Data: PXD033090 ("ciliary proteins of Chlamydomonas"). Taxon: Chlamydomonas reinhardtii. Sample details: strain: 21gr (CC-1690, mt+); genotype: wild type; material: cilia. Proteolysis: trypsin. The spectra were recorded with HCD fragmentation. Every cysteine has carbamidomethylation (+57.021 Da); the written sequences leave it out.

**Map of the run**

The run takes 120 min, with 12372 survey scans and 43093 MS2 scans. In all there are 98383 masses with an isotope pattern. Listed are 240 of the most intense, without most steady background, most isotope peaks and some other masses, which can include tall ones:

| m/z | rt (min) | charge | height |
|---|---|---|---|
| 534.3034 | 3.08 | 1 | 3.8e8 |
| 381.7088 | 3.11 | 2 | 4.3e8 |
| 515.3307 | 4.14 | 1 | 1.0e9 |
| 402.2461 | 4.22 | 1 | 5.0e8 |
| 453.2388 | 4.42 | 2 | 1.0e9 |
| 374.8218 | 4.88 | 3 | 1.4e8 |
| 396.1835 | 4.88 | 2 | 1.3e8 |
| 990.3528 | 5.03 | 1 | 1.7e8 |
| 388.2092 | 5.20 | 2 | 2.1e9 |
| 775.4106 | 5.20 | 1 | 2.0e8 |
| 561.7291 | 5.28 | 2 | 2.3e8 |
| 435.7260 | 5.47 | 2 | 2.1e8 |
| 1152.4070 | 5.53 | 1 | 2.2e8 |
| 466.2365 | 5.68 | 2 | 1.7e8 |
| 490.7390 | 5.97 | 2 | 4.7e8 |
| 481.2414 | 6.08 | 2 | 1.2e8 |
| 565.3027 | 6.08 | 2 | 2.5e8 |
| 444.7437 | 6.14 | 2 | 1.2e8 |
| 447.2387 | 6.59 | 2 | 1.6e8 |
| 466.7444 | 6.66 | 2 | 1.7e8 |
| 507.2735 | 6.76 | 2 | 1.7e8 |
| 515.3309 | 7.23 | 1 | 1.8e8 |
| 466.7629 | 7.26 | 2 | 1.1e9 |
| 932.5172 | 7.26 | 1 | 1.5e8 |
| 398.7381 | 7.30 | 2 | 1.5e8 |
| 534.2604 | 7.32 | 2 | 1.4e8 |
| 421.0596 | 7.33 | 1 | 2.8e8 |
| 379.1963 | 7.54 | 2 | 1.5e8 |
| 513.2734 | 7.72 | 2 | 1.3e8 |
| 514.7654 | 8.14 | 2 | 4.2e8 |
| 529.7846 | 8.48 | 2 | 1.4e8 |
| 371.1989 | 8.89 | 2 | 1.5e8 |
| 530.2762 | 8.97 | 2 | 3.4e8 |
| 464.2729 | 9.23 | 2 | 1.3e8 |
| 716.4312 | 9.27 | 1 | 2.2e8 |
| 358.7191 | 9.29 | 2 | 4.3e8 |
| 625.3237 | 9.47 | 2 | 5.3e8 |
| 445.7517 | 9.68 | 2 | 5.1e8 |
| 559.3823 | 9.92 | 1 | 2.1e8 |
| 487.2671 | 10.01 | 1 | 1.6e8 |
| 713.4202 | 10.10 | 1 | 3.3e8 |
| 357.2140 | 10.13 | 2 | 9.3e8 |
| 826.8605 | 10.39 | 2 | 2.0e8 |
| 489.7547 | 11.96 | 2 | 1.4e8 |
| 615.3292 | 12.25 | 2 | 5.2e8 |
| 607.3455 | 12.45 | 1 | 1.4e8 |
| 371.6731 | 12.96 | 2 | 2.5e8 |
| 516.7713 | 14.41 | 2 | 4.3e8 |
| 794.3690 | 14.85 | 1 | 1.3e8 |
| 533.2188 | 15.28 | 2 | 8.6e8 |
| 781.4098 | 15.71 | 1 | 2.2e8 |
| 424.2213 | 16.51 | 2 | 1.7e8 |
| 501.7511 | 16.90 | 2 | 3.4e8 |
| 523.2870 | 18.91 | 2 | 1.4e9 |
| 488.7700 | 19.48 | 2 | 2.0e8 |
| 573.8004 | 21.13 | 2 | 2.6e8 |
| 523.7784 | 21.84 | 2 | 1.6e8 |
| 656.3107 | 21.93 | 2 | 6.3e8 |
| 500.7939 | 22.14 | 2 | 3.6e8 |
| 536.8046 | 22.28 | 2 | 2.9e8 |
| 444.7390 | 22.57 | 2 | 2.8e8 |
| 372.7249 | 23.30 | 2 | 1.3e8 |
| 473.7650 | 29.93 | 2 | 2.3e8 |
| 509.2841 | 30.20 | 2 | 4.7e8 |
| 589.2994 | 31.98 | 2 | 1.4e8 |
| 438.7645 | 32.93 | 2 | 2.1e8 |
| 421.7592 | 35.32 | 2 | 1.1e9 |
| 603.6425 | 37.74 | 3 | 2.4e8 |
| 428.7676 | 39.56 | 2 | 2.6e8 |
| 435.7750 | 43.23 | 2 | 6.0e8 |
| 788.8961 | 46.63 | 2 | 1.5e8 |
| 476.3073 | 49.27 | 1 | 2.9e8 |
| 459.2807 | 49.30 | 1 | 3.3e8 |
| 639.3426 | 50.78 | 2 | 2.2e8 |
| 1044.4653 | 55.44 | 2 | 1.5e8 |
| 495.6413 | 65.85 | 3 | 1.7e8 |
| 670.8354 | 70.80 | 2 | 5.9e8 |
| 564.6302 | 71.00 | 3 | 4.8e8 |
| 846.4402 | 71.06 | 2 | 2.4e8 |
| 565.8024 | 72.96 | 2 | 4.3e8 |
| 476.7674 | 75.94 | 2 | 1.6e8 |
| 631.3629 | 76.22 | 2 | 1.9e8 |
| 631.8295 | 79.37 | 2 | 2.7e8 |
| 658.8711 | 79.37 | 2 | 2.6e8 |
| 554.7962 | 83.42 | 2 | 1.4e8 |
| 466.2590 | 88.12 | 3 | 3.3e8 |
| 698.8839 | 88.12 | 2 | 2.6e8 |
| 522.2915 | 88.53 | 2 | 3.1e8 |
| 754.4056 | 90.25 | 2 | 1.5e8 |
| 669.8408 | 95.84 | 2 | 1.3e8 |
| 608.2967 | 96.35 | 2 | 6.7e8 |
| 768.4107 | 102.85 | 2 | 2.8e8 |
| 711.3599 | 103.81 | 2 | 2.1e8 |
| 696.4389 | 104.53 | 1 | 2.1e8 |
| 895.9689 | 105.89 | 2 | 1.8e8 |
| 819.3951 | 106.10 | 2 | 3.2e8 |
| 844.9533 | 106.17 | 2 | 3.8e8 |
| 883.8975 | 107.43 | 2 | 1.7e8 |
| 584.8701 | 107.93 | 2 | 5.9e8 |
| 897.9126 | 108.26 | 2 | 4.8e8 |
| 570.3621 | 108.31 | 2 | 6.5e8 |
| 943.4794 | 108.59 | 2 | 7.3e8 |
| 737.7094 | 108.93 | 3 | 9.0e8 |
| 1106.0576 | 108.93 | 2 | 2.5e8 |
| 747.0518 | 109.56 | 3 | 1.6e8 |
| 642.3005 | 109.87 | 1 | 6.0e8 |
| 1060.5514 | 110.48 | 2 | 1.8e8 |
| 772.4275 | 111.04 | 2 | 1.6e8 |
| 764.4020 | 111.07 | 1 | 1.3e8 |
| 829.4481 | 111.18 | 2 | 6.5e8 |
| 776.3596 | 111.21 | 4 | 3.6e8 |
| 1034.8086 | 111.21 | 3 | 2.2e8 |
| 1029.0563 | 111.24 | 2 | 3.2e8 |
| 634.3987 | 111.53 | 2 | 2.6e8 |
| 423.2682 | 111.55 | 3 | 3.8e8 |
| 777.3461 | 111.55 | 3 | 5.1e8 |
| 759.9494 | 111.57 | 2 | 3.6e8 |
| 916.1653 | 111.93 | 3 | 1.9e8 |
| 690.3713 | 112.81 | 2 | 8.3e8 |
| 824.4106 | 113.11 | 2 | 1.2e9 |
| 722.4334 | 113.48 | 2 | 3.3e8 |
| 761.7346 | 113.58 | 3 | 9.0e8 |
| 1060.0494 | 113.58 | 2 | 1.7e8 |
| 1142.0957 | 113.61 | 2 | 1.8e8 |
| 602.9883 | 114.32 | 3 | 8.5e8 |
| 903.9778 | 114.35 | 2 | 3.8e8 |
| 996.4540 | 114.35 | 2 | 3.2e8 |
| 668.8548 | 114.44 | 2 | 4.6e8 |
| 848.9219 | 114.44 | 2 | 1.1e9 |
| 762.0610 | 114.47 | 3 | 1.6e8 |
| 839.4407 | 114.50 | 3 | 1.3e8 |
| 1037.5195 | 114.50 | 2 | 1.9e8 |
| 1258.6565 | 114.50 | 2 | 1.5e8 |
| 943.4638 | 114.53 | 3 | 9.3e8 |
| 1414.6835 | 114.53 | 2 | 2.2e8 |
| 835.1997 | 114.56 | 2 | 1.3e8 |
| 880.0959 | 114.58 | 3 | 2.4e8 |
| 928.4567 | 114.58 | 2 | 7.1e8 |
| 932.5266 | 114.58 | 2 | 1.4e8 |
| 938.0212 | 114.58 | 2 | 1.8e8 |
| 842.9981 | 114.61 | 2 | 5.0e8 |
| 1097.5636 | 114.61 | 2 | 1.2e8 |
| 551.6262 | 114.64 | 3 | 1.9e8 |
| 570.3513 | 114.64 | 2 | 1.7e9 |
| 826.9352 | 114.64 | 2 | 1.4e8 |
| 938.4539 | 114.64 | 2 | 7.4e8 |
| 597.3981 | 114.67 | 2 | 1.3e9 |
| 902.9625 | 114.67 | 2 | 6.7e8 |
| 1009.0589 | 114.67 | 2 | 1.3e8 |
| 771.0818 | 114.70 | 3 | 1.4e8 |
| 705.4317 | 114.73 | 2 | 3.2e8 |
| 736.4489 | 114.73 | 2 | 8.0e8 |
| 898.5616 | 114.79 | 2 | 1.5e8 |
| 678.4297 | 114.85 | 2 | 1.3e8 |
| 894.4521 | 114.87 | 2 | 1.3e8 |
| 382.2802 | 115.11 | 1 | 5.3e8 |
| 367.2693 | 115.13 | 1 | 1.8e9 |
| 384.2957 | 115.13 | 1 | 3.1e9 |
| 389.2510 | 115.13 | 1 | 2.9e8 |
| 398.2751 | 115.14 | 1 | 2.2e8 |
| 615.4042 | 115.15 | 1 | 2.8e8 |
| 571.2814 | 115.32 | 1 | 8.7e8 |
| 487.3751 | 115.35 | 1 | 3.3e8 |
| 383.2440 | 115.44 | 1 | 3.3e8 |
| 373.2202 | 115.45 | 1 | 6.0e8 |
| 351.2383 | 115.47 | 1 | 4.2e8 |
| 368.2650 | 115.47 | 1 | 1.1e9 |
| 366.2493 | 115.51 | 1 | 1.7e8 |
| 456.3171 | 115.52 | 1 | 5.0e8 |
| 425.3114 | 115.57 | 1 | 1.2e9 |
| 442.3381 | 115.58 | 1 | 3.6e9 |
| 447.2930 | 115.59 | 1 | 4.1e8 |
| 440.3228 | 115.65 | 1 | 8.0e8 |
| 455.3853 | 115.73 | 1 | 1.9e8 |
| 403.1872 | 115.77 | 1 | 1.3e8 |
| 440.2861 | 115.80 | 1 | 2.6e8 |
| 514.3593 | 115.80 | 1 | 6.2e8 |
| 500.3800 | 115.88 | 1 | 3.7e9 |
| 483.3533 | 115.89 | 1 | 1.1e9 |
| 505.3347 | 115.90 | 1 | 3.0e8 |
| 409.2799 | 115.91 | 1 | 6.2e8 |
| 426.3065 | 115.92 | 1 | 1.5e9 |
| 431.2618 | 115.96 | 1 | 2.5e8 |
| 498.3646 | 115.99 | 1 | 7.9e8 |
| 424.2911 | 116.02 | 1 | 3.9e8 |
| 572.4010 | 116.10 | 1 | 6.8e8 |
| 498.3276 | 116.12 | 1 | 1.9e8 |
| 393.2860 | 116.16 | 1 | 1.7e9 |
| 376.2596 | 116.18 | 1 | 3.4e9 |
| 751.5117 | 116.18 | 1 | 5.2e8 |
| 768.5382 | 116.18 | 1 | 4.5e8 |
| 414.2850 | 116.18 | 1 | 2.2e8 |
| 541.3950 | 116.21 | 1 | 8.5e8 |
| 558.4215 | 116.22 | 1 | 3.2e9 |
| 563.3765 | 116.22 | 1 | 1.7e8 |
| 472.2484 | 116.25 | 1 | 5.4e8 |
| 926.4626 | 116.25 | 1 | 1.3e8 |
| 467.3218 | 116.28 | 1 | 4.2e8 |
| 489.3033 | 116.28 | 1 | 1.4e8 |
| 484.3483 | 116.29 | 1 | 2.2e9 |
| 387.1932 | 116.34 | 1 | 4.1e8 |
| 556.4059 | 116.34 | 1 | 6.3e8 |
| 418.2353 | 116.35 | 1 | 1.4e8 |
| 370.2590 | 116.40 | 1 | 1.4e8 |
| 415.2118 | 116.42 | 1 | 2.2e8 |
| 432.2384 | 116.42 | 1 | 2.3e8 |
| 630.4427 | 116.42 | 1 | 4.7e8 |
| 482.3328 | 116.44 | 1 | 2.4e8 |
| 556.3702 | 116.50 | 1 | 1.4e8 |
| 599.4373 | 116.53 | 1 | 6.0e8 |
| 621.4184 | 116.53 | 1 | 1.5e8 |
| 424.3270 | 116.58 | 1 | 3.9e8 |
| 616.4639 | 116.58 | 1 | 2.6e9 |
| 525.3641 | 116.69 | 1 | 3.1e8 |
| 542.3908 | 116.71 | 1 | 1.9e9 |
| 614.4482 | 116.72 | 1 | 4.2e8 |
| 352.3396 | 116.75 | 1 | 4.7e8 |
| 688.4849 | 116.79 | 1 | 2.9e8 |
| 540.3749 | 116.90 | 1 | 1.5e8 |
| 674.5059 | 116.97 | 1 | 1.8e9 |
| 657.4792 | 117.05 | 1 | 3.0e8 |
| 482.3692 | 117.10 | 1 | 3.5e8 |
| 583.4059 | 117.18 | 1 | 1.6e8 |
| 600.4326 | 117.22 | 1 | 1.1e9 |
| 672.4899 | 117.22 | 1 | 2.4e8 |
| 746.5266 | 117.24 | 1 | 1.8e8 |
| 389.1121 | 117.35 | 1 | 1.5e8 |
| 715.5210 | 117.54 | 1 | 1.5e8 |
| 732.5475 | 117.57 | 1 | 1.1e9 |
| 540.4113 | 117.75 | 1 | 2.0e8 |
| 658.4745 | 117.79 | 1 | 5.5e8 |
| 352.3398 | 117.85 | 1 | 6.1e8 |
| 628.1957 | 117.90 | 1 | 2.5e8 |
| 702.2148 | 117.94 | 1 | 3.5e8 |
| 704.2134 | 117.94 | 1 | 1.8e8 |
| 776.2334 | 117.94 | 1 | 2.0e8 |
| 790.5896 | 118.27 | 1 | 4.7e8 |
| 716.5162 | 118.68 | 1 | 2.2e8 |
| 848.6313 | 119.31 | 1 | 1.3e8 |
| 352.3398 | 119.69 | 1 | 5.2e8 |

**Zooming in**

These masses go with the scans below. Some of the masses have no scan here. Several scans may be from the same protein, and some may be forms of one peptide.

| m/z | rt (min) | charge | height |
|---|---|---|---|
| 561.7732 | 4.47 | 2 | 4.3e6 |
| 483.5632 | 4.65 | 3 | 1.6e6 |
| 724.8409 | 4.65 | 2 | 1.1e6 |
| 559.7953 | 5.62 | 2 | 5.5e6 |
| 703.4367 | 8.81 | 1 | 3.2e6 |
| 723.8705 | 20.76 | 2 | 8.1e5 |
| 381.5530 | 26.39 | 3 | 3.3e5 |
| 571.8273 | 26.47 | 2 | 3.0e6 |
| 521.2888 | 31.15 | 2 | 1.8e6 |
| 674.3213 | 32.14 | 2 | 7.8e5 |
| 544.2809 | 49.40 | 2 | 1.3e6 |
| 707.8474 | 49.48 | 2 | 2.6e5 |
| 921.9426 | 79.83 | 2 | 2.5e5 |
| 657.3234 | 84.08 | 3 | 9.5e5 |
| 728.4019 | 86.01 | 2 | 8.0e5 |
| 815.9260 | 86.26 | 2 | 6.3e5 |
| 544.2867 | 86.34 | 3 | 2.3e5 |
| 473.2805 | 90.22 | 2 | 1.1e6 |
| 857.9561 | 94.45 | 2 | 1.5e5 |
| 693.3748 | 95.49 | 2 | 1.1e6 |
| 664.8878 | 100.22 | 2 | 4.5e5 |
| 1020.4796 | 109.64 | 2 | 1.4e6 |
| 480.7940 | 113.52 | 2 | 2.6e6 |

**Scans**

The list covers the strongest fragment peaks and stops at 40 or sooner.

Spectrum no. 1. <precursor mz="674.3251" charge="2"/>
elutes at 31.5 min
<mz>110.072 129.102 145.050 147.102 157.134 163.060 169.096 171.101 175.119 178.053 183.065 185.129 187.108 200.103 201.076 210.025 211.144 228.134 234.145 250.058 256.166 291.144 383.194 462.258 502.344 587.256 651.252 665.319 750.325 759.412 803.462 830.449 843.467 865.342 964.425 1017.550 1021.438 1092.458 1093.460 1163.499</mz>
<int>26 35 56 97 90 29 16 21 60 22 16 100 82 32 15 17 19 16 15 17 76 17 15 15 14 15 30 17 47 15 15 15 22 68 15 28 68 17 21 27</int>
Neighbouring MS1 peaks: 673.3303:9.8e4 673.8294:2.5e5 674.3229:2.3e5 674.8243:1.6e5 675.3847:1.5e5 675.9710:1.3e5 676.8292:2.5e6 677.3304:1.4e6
Suggested sequence: ALAAGVDVNSCDR (90%)
Protein: Heterokaryon incompatibility domain-containing protein (CHLRE_05g245500v5, A0A2K3DS71)
Fragment ions: a2 157.13, y1 175.12, b2 185.13, int. AAG 200.10, int. AGV 228.13, b3 256.17, y5 651.25, precursor-H2O(2+) 665.32, y6 750.33, y7 865.34, y8 964.43, y9 1021.44, y10 1092.46, y10 isotope 1093.46, y11 1163.50

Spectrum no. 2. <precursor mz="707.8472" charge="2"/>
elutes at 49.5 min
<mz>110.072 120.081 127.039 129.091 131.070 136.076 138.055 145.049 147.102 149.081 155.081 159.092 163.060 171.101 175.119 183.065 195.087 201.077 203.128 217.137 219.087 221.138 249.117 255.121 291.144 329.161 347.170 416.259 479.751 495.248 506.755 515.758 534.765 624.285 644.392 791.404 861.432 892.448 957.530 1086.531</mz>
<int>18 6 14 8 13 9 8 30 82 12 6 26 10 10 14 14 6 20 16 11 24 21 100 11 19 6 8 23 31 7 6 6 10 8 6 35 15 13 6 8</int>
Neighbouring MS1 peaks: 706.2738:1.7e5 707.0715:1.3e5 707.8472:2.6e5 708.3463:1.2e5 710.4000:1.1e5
Suggested sequence: AAWGHTPYDAAVR (85%); else another sequence or form (15%)
Protein: Heterokaryon incompatibility domain-containing protein (CHLRE_05g245500v5, A0A2K3DS71)
Fragment ions: H immonium 110.07, Y immonium 136.08, W immonium 159.09, y1 175.12, b3 329.16, y4 416.26, y9-NH3(2+) 506.76, y10-H2O(2+) 534.77, b6 624.29, y7 791.40, y8 892.45, y10 1086.53

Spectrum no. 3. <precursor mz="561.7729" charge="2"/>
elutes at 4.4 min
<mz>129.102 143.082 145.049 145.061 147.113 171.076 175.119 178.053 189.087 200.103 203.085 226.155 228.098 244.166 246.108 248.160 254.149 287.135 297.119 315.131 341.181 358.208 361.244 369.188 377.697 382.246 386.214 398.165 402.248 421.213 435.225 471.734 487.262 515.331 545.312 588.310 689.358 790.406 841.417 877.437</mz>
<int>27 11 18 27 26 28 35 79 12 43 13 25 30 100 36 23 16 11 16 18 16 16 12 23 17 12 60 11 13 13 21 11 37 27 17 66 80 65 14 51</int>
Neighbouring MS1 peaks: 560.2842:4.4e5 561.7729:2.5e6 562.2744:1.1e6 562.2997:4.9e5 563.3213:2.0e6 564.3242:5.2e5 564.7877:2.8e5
Suggested sequence: SGTSTTTTPNR (99%)
Protein: Heterokaryon incompatibility domain-containing protein (CHLRE_05g245500v5, A0A2K3DS71)
Fragment ions: b2 145.06, int. TS-H2O 171.08, y1 175.12, int. TS 189.09, b3-H2O 228.10, b3 246.11, b4-H2O 315.13, y3-NH3 369.19, y3 386.21, y4 487.26, y5 588.31, y6 689.36, y7 790.41, y8 877.44

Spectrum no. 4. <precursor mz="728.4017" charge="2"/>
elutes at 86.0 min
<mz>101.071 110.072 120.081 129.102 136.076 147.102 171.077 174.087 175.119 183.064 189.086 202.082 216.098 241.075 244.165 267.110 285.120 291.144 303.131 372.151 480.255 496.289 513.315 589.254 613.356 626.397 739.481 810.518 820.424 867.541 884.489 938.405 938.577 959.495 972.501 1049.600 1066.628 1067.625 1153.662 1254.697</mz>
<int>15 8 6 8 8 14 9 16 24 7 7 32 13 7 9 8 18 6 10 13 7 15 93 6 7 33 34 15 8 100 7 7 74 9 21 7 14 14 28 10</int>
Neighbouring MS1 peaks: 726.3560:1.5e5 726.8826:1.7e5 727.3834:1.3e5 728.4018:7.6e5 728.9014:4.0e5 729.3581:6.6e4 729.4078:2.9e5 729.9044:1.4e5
Suggested sequence: NSTSQAGALLPLGAR (99%)
Protein: Heterokaryon incompatibility domain-containing protein (CHLRE_05g245500v5, A0A2K3DS71)
Fragment ions: Q immonium 101.07, int. ST-H2O 171.08, a2 174.09, y1 175.12, int. ST 189.09, b2 202.08, int. SQ 216.10, b3-H2O 285.12, b3 303.13, b4-H2O 372.15, y5-NH3 496.29, y5 513.32, b6 589.25, y6 626.40, y7 739.48, y8 810.52, y9 867.54, y10 938.58, y11-NH3 1049.60, y11 1066.63, y11 isotope 1067.63, y12 1153.66, y13 1254.70

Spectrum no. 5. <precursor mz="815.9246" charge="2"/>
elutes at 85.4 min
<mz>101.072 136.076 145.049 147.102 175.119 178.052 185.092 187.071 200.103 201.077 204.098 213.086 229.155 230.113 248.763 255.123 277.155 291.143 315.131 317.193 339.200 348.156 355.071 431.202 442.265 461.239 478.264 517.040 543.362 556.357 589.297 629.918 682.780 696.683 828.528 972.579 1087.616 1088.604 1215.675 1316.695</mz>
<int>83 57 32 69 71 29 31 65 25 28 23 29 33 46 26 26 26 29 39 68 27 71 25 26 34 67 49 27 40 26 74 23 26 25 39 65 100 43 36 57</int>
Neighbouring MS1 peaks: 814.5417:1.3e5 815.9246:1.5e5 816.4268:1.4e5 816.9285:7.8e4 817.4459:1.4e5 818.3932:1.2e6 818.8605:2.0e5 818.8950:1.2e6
Suggested sequence: DAQTQDGSTALLIAAR (99%)
Protein: Heterokaryon incompatibility domain-containing protein (CHLRE_05g245500v5, A0A2K3DS71)
Fragment ions: Q immonium 101.07, y1 175.12, b2 187.07, b3 315.13, y3 317.19, y5 543.36, y8 828.53, y10 972.58, y11 1087.62, y12 1215.68, y13 1316.70

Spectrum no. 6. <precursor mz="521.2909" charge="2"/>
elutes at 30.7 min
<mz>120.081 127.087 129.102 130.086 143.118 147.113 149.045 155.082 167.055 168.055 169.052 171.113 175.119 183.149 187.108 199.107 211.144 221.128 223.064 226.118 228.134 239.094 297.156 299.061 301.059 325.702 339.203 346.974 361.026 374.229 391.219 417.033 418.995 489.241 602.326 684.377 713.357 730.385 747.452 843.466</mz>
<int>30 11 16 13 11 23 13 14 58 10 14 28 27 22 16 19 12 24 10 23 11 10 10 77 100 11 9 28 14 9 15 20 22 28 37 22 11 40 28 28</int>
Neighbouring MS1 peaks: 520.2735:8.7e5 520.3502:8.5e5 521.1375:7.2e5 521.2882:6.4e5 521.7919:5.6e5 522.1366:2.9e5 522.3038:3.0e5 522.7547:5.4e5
Suggested sequence: TPLQLAQDR (99%)
Protein: Heterokaryon incompatibility domain-containing protein (CHLRE_05g245500v5, A0A2K3DS71)
Fragment ions: a2 171.11, y1 175.12, b2 199.11, int. PLQ 339.20, y4 489.24, y5 602.33, y6-NH3 713.36, y6 730.39, y7 843.47

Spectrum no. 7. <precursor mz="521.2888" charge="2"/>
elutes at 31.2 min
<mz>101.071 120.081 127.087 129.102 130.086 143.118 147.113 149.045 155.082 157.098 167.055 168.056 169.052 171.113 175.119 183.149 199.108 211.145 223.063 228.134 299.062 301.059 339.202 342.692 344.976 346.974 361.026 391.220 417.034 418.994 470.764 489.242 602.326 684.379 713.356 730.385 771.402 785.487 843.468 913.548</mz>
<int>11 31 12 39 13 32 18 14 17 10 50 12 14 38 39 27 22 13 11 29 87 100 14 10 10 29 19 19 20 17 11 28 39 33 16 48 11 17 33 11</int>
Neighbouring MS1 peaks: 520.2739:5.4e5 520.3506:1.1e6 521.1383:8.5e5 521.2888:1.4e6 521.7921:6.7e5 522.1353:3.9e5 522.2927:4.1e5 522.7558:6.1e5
Same precursor as scan 6. Recurring here: scan 6's b2, y1, y4, y5, y6 and y7.
Suggested sequence: TPLQLAQDR (99%)
Protein: Heterokaryon incompatibility domain-containing protein (CHLRE_05g245500v5, A0A2K3DS71)
Fragment ions: Q immonium 101.07, a2 171.11, y1 175.12, b2 199.11, int. PLQ 339.20, y8(2+) 470.76, y4 489.24, y5 602.33, y6-NH3 713.36, y6 730.39, y7 843.47

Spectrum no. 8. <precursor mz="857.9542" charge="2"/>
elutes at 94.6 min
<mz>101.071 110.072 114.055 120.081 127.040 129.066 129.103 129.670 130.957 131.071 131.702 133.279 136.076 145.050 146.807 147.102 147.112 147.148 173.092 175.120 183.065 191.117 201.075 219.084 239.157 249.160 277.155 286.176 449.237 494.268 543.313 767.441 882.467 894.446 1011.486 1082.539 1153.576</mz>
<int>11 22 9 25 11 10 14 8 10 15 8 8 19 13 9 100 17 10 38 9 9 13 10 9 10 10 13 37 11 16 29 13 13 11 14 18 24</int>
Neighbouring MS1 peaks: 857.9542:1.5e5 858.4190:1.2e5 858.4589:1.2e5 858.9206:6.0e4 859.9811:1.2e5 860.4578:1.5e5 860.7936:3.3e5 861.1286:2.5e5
Suggested sequence: TALYLAAEN[+0.9840]GHVEVVK (98%)
Protein: Heterokaryon incompatibility domain-containing protein (CHLRE_05g245500v5, A0A2K3DS71)
Fragment ions: H immonium 110.07, y1-H2O 129.10, Y immonium 136.08, y1 147.11, b2 173.09, b3 286.18, b4 449.24, y7 767.44, y8 882.47, y10 1082.54, y11 1153.58

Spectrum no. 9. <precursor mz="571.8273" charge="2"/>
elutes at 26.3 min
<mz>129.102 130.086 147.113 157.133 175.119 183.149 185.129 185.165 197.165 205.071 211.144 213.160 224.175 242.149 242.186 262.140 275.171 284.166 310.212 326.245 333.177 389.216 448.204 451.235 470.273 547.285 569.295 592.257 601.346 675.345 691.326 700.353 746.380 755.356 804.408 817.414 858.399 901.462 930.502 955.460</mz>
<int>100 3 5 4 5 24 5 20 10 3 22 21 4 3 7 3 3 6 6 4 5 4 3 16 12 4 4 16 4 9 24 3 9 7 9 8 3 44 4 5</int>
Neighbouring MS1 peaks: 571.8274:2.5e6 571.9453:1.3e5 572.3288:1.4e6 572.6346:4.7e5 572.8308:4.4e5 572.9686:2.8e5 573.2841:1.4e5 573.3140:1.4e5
Suggested sequence: VLLAAGASANAGK (90%)
Protein: Heterokaryon incompatibility domain-containing protein (CHLRE_05g245500v5, A0A2K3DS71)
Fragment ions: y1-H2O 129.10, y1-NH3 130.09, y1 147.11, a2 185.17, b2 213.16, y3 275.17, b3 326.25, y4 389.22, y6 547.29, y8 675.35, y9 746.38, y10 817.41, y11 930.50
Likely co-fragmented peptide: KIPLVGSDADK [z=2] - b2 242.19, y2 262.14, y3 333.18, y4 448.20, y6 592.26, y7 691.33, y8 804.41, y9 901.46

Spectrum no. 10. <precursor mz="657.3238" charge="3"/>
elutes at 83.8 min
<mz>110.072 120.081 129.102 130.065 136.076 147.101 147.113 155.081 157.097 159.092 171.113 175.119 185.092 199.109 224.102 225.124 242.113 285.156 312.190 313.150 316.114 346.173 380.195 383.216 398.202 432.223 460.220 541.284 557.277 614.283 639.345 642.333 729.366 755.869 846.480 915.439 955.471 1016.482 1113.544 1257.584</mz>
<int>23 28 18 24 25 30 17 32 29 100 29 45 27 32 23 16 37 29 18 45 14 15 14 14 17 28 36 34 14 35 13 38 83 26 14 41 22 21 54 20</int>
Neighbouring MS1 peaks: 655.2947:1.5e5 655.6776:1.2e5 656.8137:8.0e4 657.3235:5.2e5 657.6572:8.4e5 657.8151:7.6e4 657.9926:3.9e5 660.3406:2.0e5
Suggested sequence: PSGAFPGVGSPTWSTGTHAR (99%)
Protein: Heterokaryon incompatibility domain-containing protein (CHLRE_05g245500v5, A0A2K3DS71)
Fragment ions: H immonium 110.07, F immonium 120.08, int. PG 155.08, a2 157.10, W immonium 159.09, int. PT-CO 171.11, y1 175.12, b2 185.09, int. PT 199.11, b3-H2O 224.10, b3 242.11, a4 285.16, b4 313.15, y3 383.22, int. PGVGS 398.20, a5 432.22, b5 460.22, y5 541.28, b6 557.28, y6 642.33, y7 729.37, y15(2+) 755.87, y8 915.44, y9 1016.48, y10 1113.54, y12 1257.58

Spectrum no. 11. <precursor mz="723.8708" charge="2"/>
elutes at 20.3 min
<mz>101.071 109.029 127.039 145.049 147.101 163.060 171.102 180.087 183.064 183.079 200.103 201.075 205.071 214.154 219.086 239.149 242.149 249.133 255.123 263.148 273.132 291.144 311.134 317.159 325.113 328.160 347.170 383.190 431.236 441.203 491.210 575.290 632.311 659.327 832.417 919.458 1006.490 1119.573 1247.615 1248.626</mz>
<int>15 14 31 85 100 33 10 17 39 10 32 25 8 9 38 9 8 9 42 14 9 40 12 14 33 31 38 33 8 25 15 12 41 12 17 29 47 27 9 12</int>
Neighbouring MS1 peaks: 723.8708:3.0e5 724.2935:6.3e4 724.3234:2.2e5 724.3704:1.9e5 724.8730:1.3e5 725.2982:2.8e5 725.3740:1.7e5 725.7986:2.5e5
Suggested sequence: AQQLSSSLGGSAGGAR (99%)
Protein: Heterokaryon incompatibility domain-containing protein (CHLRE_05g245500v5, A0A2K3DS71)
Fragment ions: Q immonium 101.07, b2-NH3 183.08, b2 200.10, b3-NH3 311.13, b3 328.16, y5 431.24, y7 575.29, y8 632.31, y10 832.42, y11 919.46, y12 1006.49, y13 1119.57, y14 1247.62, y14 isotope 1248.63

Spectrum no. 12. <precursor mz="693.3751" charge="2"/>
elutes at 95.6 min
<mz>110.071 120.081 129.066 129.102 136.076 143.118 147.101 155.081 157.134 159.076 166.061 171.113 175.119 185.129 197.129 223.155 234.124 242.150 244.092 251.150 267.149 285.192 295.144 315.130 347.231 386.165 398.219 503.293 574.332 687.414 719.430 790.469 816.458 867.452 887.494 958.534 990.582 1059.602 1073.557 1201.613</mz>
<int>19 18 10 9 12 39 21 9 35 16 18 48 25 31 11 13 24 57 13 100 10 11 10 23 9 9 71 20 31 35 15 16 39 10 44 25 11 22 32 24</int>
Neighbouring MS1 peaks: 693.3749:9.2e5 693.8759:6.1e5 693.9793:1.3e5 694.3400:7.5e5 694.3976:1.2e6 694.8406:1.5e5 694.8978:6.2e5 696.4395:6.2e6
Suggested sequence: LAGADAAELASAAVR (99%)
Protein: Heterokaryon incompatibility domain-containing protein (CHLRE_05g245500v5, A0A2K3DS71)
Fragment ions: a2 157.13, y1 175.12, b2 185.13, b3 242.15, int. GAD 244.09, int. AGAD 315.13, y5 503.29, y6 574.33, y7 687.41, y8 816.46, y9 887.49, y10 958.53, y11 1073.56, y13 1201.61

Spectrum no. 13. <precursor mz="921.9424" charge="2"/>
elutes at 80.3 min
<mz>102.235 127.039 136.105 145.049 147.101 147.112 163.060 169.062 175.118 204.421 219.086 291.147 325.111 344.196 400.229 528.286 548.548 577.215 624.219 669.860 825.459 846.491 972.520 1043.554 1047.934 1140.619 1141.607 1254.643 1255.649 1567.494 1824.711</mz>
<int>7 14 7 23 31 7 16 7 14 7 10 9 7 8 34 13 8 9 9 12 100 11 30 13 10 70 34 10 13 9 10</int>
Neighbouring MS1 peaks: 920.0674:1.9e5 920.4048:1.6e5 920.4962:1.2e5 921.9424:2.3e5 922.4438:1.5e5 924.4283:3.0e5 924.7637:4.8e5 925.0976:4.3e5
Suggested sequence: AGN[+0.9840]GSSNNPAFPSLQPGAR (65%); else AGNGSSNN[+0.9840]PAFPSLQPGAR (15%); else AGNGSSN[+0.9840]NPAFPSLQPGAR (10%)
Protein: Heterokaryon incompatibility domain-containing protein (CHLRE_05g245500v5, A0A2K3DS71)
Fragment ions for the first candidate: y1 175.12, y4 400.23, y5 528.29, y8 825.46, y9 972.52, y10 1043.55, y11 1140.62, y12 1254.64, y12 isotope 1255.65

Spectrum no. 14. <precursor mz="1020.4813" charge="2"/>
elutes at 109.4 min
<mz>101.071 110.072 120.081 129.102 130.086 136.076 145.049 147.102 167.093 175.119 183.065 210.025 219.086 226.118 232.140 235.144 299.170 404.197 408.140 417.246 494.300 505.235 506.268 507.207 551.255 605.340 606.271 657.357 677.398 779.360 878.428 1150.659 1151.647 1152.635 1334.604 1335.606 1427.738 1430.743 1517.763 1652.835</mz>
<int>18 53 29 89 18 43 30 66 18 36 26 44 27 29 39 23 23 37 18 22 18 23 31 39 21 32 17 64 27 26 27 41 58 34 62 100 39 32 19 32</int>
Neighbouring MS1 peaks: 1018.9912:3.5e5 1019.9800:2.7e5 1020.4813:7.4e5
Suggested sequence: VYEDVVPEECVDVPYAR with an M+1 precursor (90%)
Protein: Heterokaryon incompatibility domain-containing protein (CHLRE_05g245500v5, A0A2K3DS71)
Fragment ions: Y immonium 136.08, y1 175.12, a2 235.14, y4 506.27, b4 507.21, y5 605.34, b5 606.27, y11 1334.60, y11 isotope 1335.61

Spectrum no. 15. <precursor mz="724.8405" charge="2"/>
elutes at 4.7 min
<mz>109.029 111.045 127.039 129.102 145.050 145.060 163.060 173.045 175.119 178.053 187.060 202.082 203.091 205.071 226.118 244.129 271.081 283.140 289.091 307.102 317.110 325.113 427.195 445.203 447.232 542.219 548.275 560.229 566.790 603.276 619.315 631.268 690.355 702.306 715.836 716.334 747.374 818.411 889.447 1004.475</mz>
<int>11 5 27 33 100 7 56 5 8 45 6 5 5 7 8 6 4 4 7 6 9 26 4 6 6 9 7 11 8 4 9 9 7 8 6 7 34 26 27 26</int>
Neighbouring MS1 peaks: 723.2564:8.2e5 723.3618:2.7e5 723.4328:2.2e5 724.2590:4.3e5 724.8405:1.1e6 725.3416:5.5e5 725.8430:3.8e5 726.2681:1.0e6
Suggested sequence: SGGDKDAAGAATGGSAR (99%)
Protein: Heterokaryon incompatibility domain-containing protein (CHLRE_05g245500v5, A0A2K3DS71)
Fragment ions: b2 145.06, y1 175.12, b3 202.08, int. AAT-H2O 226.12, int. AAT 244.13, b4 317.11, b5-H2O 427.20, b5 445.20, y5 447.23, b6-H2O 542.22, y6 548.28, b6 560.23, y13(2+) 566.79, a7 603.28, y7 619.32, b7 631.27, y8 690.36, b8 702.31, precursor-H2O(2+) 715.84, precursor-NH3(2+) 716.33, y9 747.37, y10 818.41, y11 889.45, y12 1004.48

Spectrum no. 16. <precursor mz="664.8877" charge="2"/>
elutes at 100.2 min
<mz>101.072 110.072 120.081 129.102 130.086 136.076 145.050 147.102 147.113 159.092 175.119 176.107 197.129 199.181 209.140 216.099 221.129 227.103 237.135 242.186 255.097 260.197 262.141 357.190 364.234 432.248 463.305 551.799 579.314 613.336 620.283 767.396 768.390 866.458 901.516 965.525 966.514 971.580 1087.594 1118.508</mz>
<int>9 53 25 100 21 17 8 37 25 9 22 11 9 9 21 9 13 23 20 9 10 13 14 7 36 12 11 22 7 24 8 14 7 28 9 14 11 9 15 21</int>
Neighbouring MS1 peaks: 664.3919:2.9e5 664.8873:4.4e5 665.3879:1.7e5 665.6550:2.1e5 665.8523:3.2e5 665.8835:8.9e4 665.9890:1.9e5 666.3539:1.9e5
Suggested sequence: LLHVVSTFGLDK (90%)
Protein: Heterokaryon incompatibility domain-containing protein (CHLRE_05g245500v5, A0A2K3DS71)
Fragment ions: H immonium 110.07, F immonium 120.08, y1-H2O 129.10, y1-NH3 130.09, y1 147.11, a2 199.18, y2 262.14, b3 364.23, y4 432.25, b4 463.31, y10(2+) 551.80, y5 579.31, y7 767.40, y8 866.46, y9 965.53

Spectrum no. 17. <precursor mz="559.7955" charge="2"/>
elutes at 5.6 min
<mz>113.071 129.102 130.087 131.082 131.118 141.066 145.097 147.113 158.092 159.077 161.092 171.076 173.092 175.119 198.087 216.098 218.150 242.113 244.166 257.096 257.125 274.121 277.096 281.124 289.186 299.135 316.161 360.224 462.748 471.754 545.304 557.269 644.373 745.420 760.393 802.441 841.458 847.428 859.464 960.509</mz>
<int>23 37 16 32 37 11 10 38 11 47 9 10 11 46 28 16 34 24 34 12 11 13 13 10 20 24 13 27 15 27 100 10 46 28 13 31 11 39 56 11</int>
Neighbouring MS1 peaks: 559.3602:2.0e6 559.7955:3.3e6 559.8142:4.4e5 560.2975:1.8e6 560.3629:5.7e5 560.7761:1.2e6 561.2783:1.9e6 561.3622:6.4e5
Suggested sequence: ASTGGTVGQAAAK (99%)
Protein: Heterokaryon incompatibility domain-containing protein (CHLRE_05g245500v5, A0A2K3DS71)
Fragment ions: y1-H2O 129.10, y1-NH3 130.09, a2 131.08, b2-H2O 141.07, y1 147.11, b2 159.08, int. TGG-H2O 198.09, int. TGG 216.10, y2 218.15, b3-H2O 242.11, int. GQA 257.13, y3 289.19, b4-H2O 299.14, y4 360.22, y11-H2O(2+) 471.75, y6 545.30, y7 644.37, y8 745.42, y9 802.44, y10-H2O 841.46, y10 859.46, y11 960.51

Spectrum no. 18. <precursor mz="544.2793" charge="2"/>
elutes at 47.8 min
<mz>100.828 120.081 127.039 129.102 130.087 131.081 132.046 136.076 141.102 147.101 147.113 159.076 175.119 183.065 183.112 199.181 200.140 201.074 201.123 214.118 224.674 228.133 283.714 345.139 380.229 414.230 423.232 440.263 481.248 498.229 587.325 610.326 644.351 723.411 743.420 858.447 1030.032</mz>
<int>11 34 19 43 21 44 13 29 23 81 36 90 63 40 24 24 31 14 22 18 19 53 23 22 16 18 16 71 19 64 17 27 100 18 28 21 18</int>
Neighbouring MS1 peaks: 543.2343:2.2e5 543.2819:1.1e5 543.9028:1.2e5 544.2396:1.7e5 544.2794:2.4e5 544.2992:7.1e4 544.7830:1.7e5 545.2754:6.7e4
Suggested sequence: SAADVGFPPAR (99%)
Protein: Heterokaryon incompatibility domain-containing protein (CHLRE_05g245500v5, A0A2K3DS71)
Fragment ions: F immonium 120.08, a2 131.08, b2 159.08, y1 175.12, b4 345.14, y4-NH3 423.23, y4 440.26, y5 587.33, y6 644.35, y7 743.42, y8 858.45

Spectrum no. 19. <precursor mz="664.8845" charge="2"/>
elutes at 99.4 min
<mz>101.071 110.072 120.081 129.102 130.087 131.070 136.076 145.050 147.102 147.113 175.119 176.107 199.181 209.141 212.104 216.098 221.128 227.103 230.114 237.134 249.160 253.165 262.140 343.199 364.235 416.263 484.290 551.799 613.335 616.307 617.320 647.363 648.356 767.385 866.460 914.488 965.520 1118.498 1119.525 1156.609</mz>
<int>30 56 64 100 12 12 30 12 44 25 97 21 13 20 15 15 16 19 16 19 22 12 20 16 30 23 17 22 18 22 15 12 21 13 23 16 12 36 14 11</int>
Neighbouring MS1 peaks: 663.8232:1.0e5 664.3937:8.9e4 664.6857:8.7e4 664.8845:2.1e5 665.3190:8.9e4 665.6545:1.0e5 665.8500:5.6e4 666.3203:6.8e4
Same precursor as scan 16. Recurring here: scan 16's b3, y1, y2, y8 and y10(2+).
Suggested sequence: LLHVVSTFGLDK (99%)
Protein: Heterokaryon incompatibility domain-containing protein (CHLRE_05g245500v5, A0A2K3DS71)
Fragment ions: H immonium 110.07, F immonium 120.08, y1-H2O 129.10, y1-NH3 130.09, y1 147.11, a2 199.18, y2 262.14, b3 364.24, y10(2+) 551.80, y8 866.46

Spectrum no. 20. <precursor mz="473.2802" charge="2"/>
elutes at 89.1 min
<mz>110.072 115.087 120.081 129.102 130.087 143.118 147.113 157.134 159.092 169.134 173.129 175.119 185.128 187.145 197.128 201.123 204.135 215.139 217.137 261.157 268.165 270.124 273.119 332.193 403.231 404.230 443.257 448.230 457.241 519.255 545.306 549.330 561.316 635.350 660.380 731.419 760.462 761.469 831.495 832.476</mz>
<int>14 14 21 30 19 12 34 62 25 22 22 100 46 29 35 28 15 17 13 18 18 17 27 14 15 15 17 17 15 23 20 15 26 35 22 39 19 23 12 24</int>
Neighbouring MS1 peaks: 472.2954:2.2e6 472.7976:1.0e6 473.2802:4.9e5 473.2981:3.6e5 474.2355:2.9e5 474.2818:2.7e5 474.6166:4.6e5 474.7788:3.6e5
Suggested sequence: LTAVLSWR (98%)
Protein: Heterokaryon incompatibility domain-containing protein (CHLRE_05g245500v5, A0A2K3DS71)
Fragment ions: W immonium 159.09, y1 175.12, a2 187.15, b2-H2O 197.13, b2 215.14, b3-H2O 268.17, y3 448.23, y4 561.32, y5 660.38, y6 731.42, y7 832.48

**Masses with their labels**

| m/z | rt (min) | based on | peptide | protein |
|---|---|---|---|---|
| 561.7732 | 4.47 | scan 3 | SGTSTTTTPNR | Heterokaryon incompatibility domain-containing protein (A0A2K3DS71) |
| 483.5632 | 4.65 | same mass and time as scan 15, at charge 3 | SGGDKDAAGAATGGSAR | Heterokaryon incompatibility domain-containing protein (A0A2K3DS71) |
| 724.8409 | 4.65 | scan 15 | SGGDKDAAGAATGGSAR | Heterokaryon incompatibility domain-containing protein (A0A2K3DS71) |
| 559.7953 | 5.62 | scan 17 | ASTGGTVGQAAAK | Heterokaryon incompatibility domain-containing protein (A0A2K3DS71) |
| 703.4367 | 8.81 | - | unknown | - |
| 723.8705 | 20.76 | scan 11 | AQQLSSSLGGSAGGAR | Heterokaryon incompatibility domain-containing protein (A0A2K3DS71) |
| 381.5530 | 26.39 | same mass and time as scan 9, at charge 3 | VLLAAGASANAGK | Heterokaryon incompatibility domain-containing protein (A0A2K3DS71) |
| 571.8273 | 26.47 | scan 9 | VLLAAGASANAGK | Heterokaryon incompatibility domain-containing protein (A0A2K3DS71) |
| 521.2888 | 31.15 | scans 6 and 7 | TPLQLAQDR | Heterokaryon incompatibility domain-containing protein (A0A2K3DS71) |
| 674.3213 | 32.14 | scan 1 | ALAAGVDVNSCDR | Heterokaryon incompatibility domain-containing protein (A0A2K3DS71) |
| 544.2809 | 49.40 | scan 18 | SAADVGFPPAR | Heterokaryon incompatibility domain-containing protein (A0A2K3DS71) |
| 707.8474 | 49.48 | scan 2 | AAWGHTPYDAAVR | Heterokaryon incompatibility domain-containing protein (A0A2K3DS71) |
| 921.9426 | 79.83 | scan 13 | AGN[+0.9840]GSSNNPAFPSLQPGAR (uncertain) | Heterokaryon incompatibility domain-containing protein (A0A2K3DS71) |
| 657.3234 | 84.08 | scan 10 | PSGAFPGVGSPTWSTGTHAR | Heterokaryon incompatibility domain-containing protein (A0A2K3DS71) |
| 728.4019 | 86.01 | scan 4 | NSTSQAGALLPLGAR | Heterokaryon incompatibility domain-containing protein (A0A2K3DS71) |
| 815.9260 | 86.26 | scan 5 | DAQTQDGSTALLIAAR | Heterokaryon incompatibility domain-containing protein (A0A2K3DS71) |
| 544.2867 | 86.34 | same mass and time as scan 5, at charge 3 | DAQTQDGSTALLIAAR | Heterokaryon incompatibility domain-containing protein (A0A2K3DS71) |
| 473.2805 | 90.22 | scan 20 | LTAVLSWR | Heterokaryon incompatibility domain-containing protein (A0A2K3DS71) |
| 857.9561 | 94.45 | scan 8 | TALYLAAEN[+0.9840]GHVEVVK | Heterokaryon incompatibility domain-containing protein (A0A2K3DS71) |
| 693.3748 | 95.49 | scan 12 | LAGADAAELASAAVR | Heterokaryon incompatibility domain-containing protein (A0A2K3DS71) |
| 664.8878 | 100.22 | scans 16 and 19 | LLHVVSTFGLDK | Heterokaryon incompatibility domain-containing protein (A0A2K3DS71) |
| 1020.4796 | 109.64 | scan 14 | VYEDVVPEECVDVPYAR with an M+1 precursor | Heterokaryon incompatibility domain-containing protein (A0A2K3DS71) |
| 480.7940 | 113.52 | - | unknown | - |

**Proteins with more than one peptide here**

- Scans 1, 2, 3, 4, 5, 6, 7, 8, 9, 10, 11, 12, 13, 14, 15, 16, 17, 18, 19 and 20: 18 peptides of Heterokaryon incompatibility domain-containing protein (CHLRE_05g245500v5, A0A2K3DS71). These scans cover residues 3-22, 30-63, 98-113, 200-210, 298-314, 403-413, 418-430, 521-537, 545-552, 849-863, 1088-1103, 1247-1259, 1377-1389, 1427-1435, 2064-2075, 2096-2111 and 2124-2136 of its 2150 residues.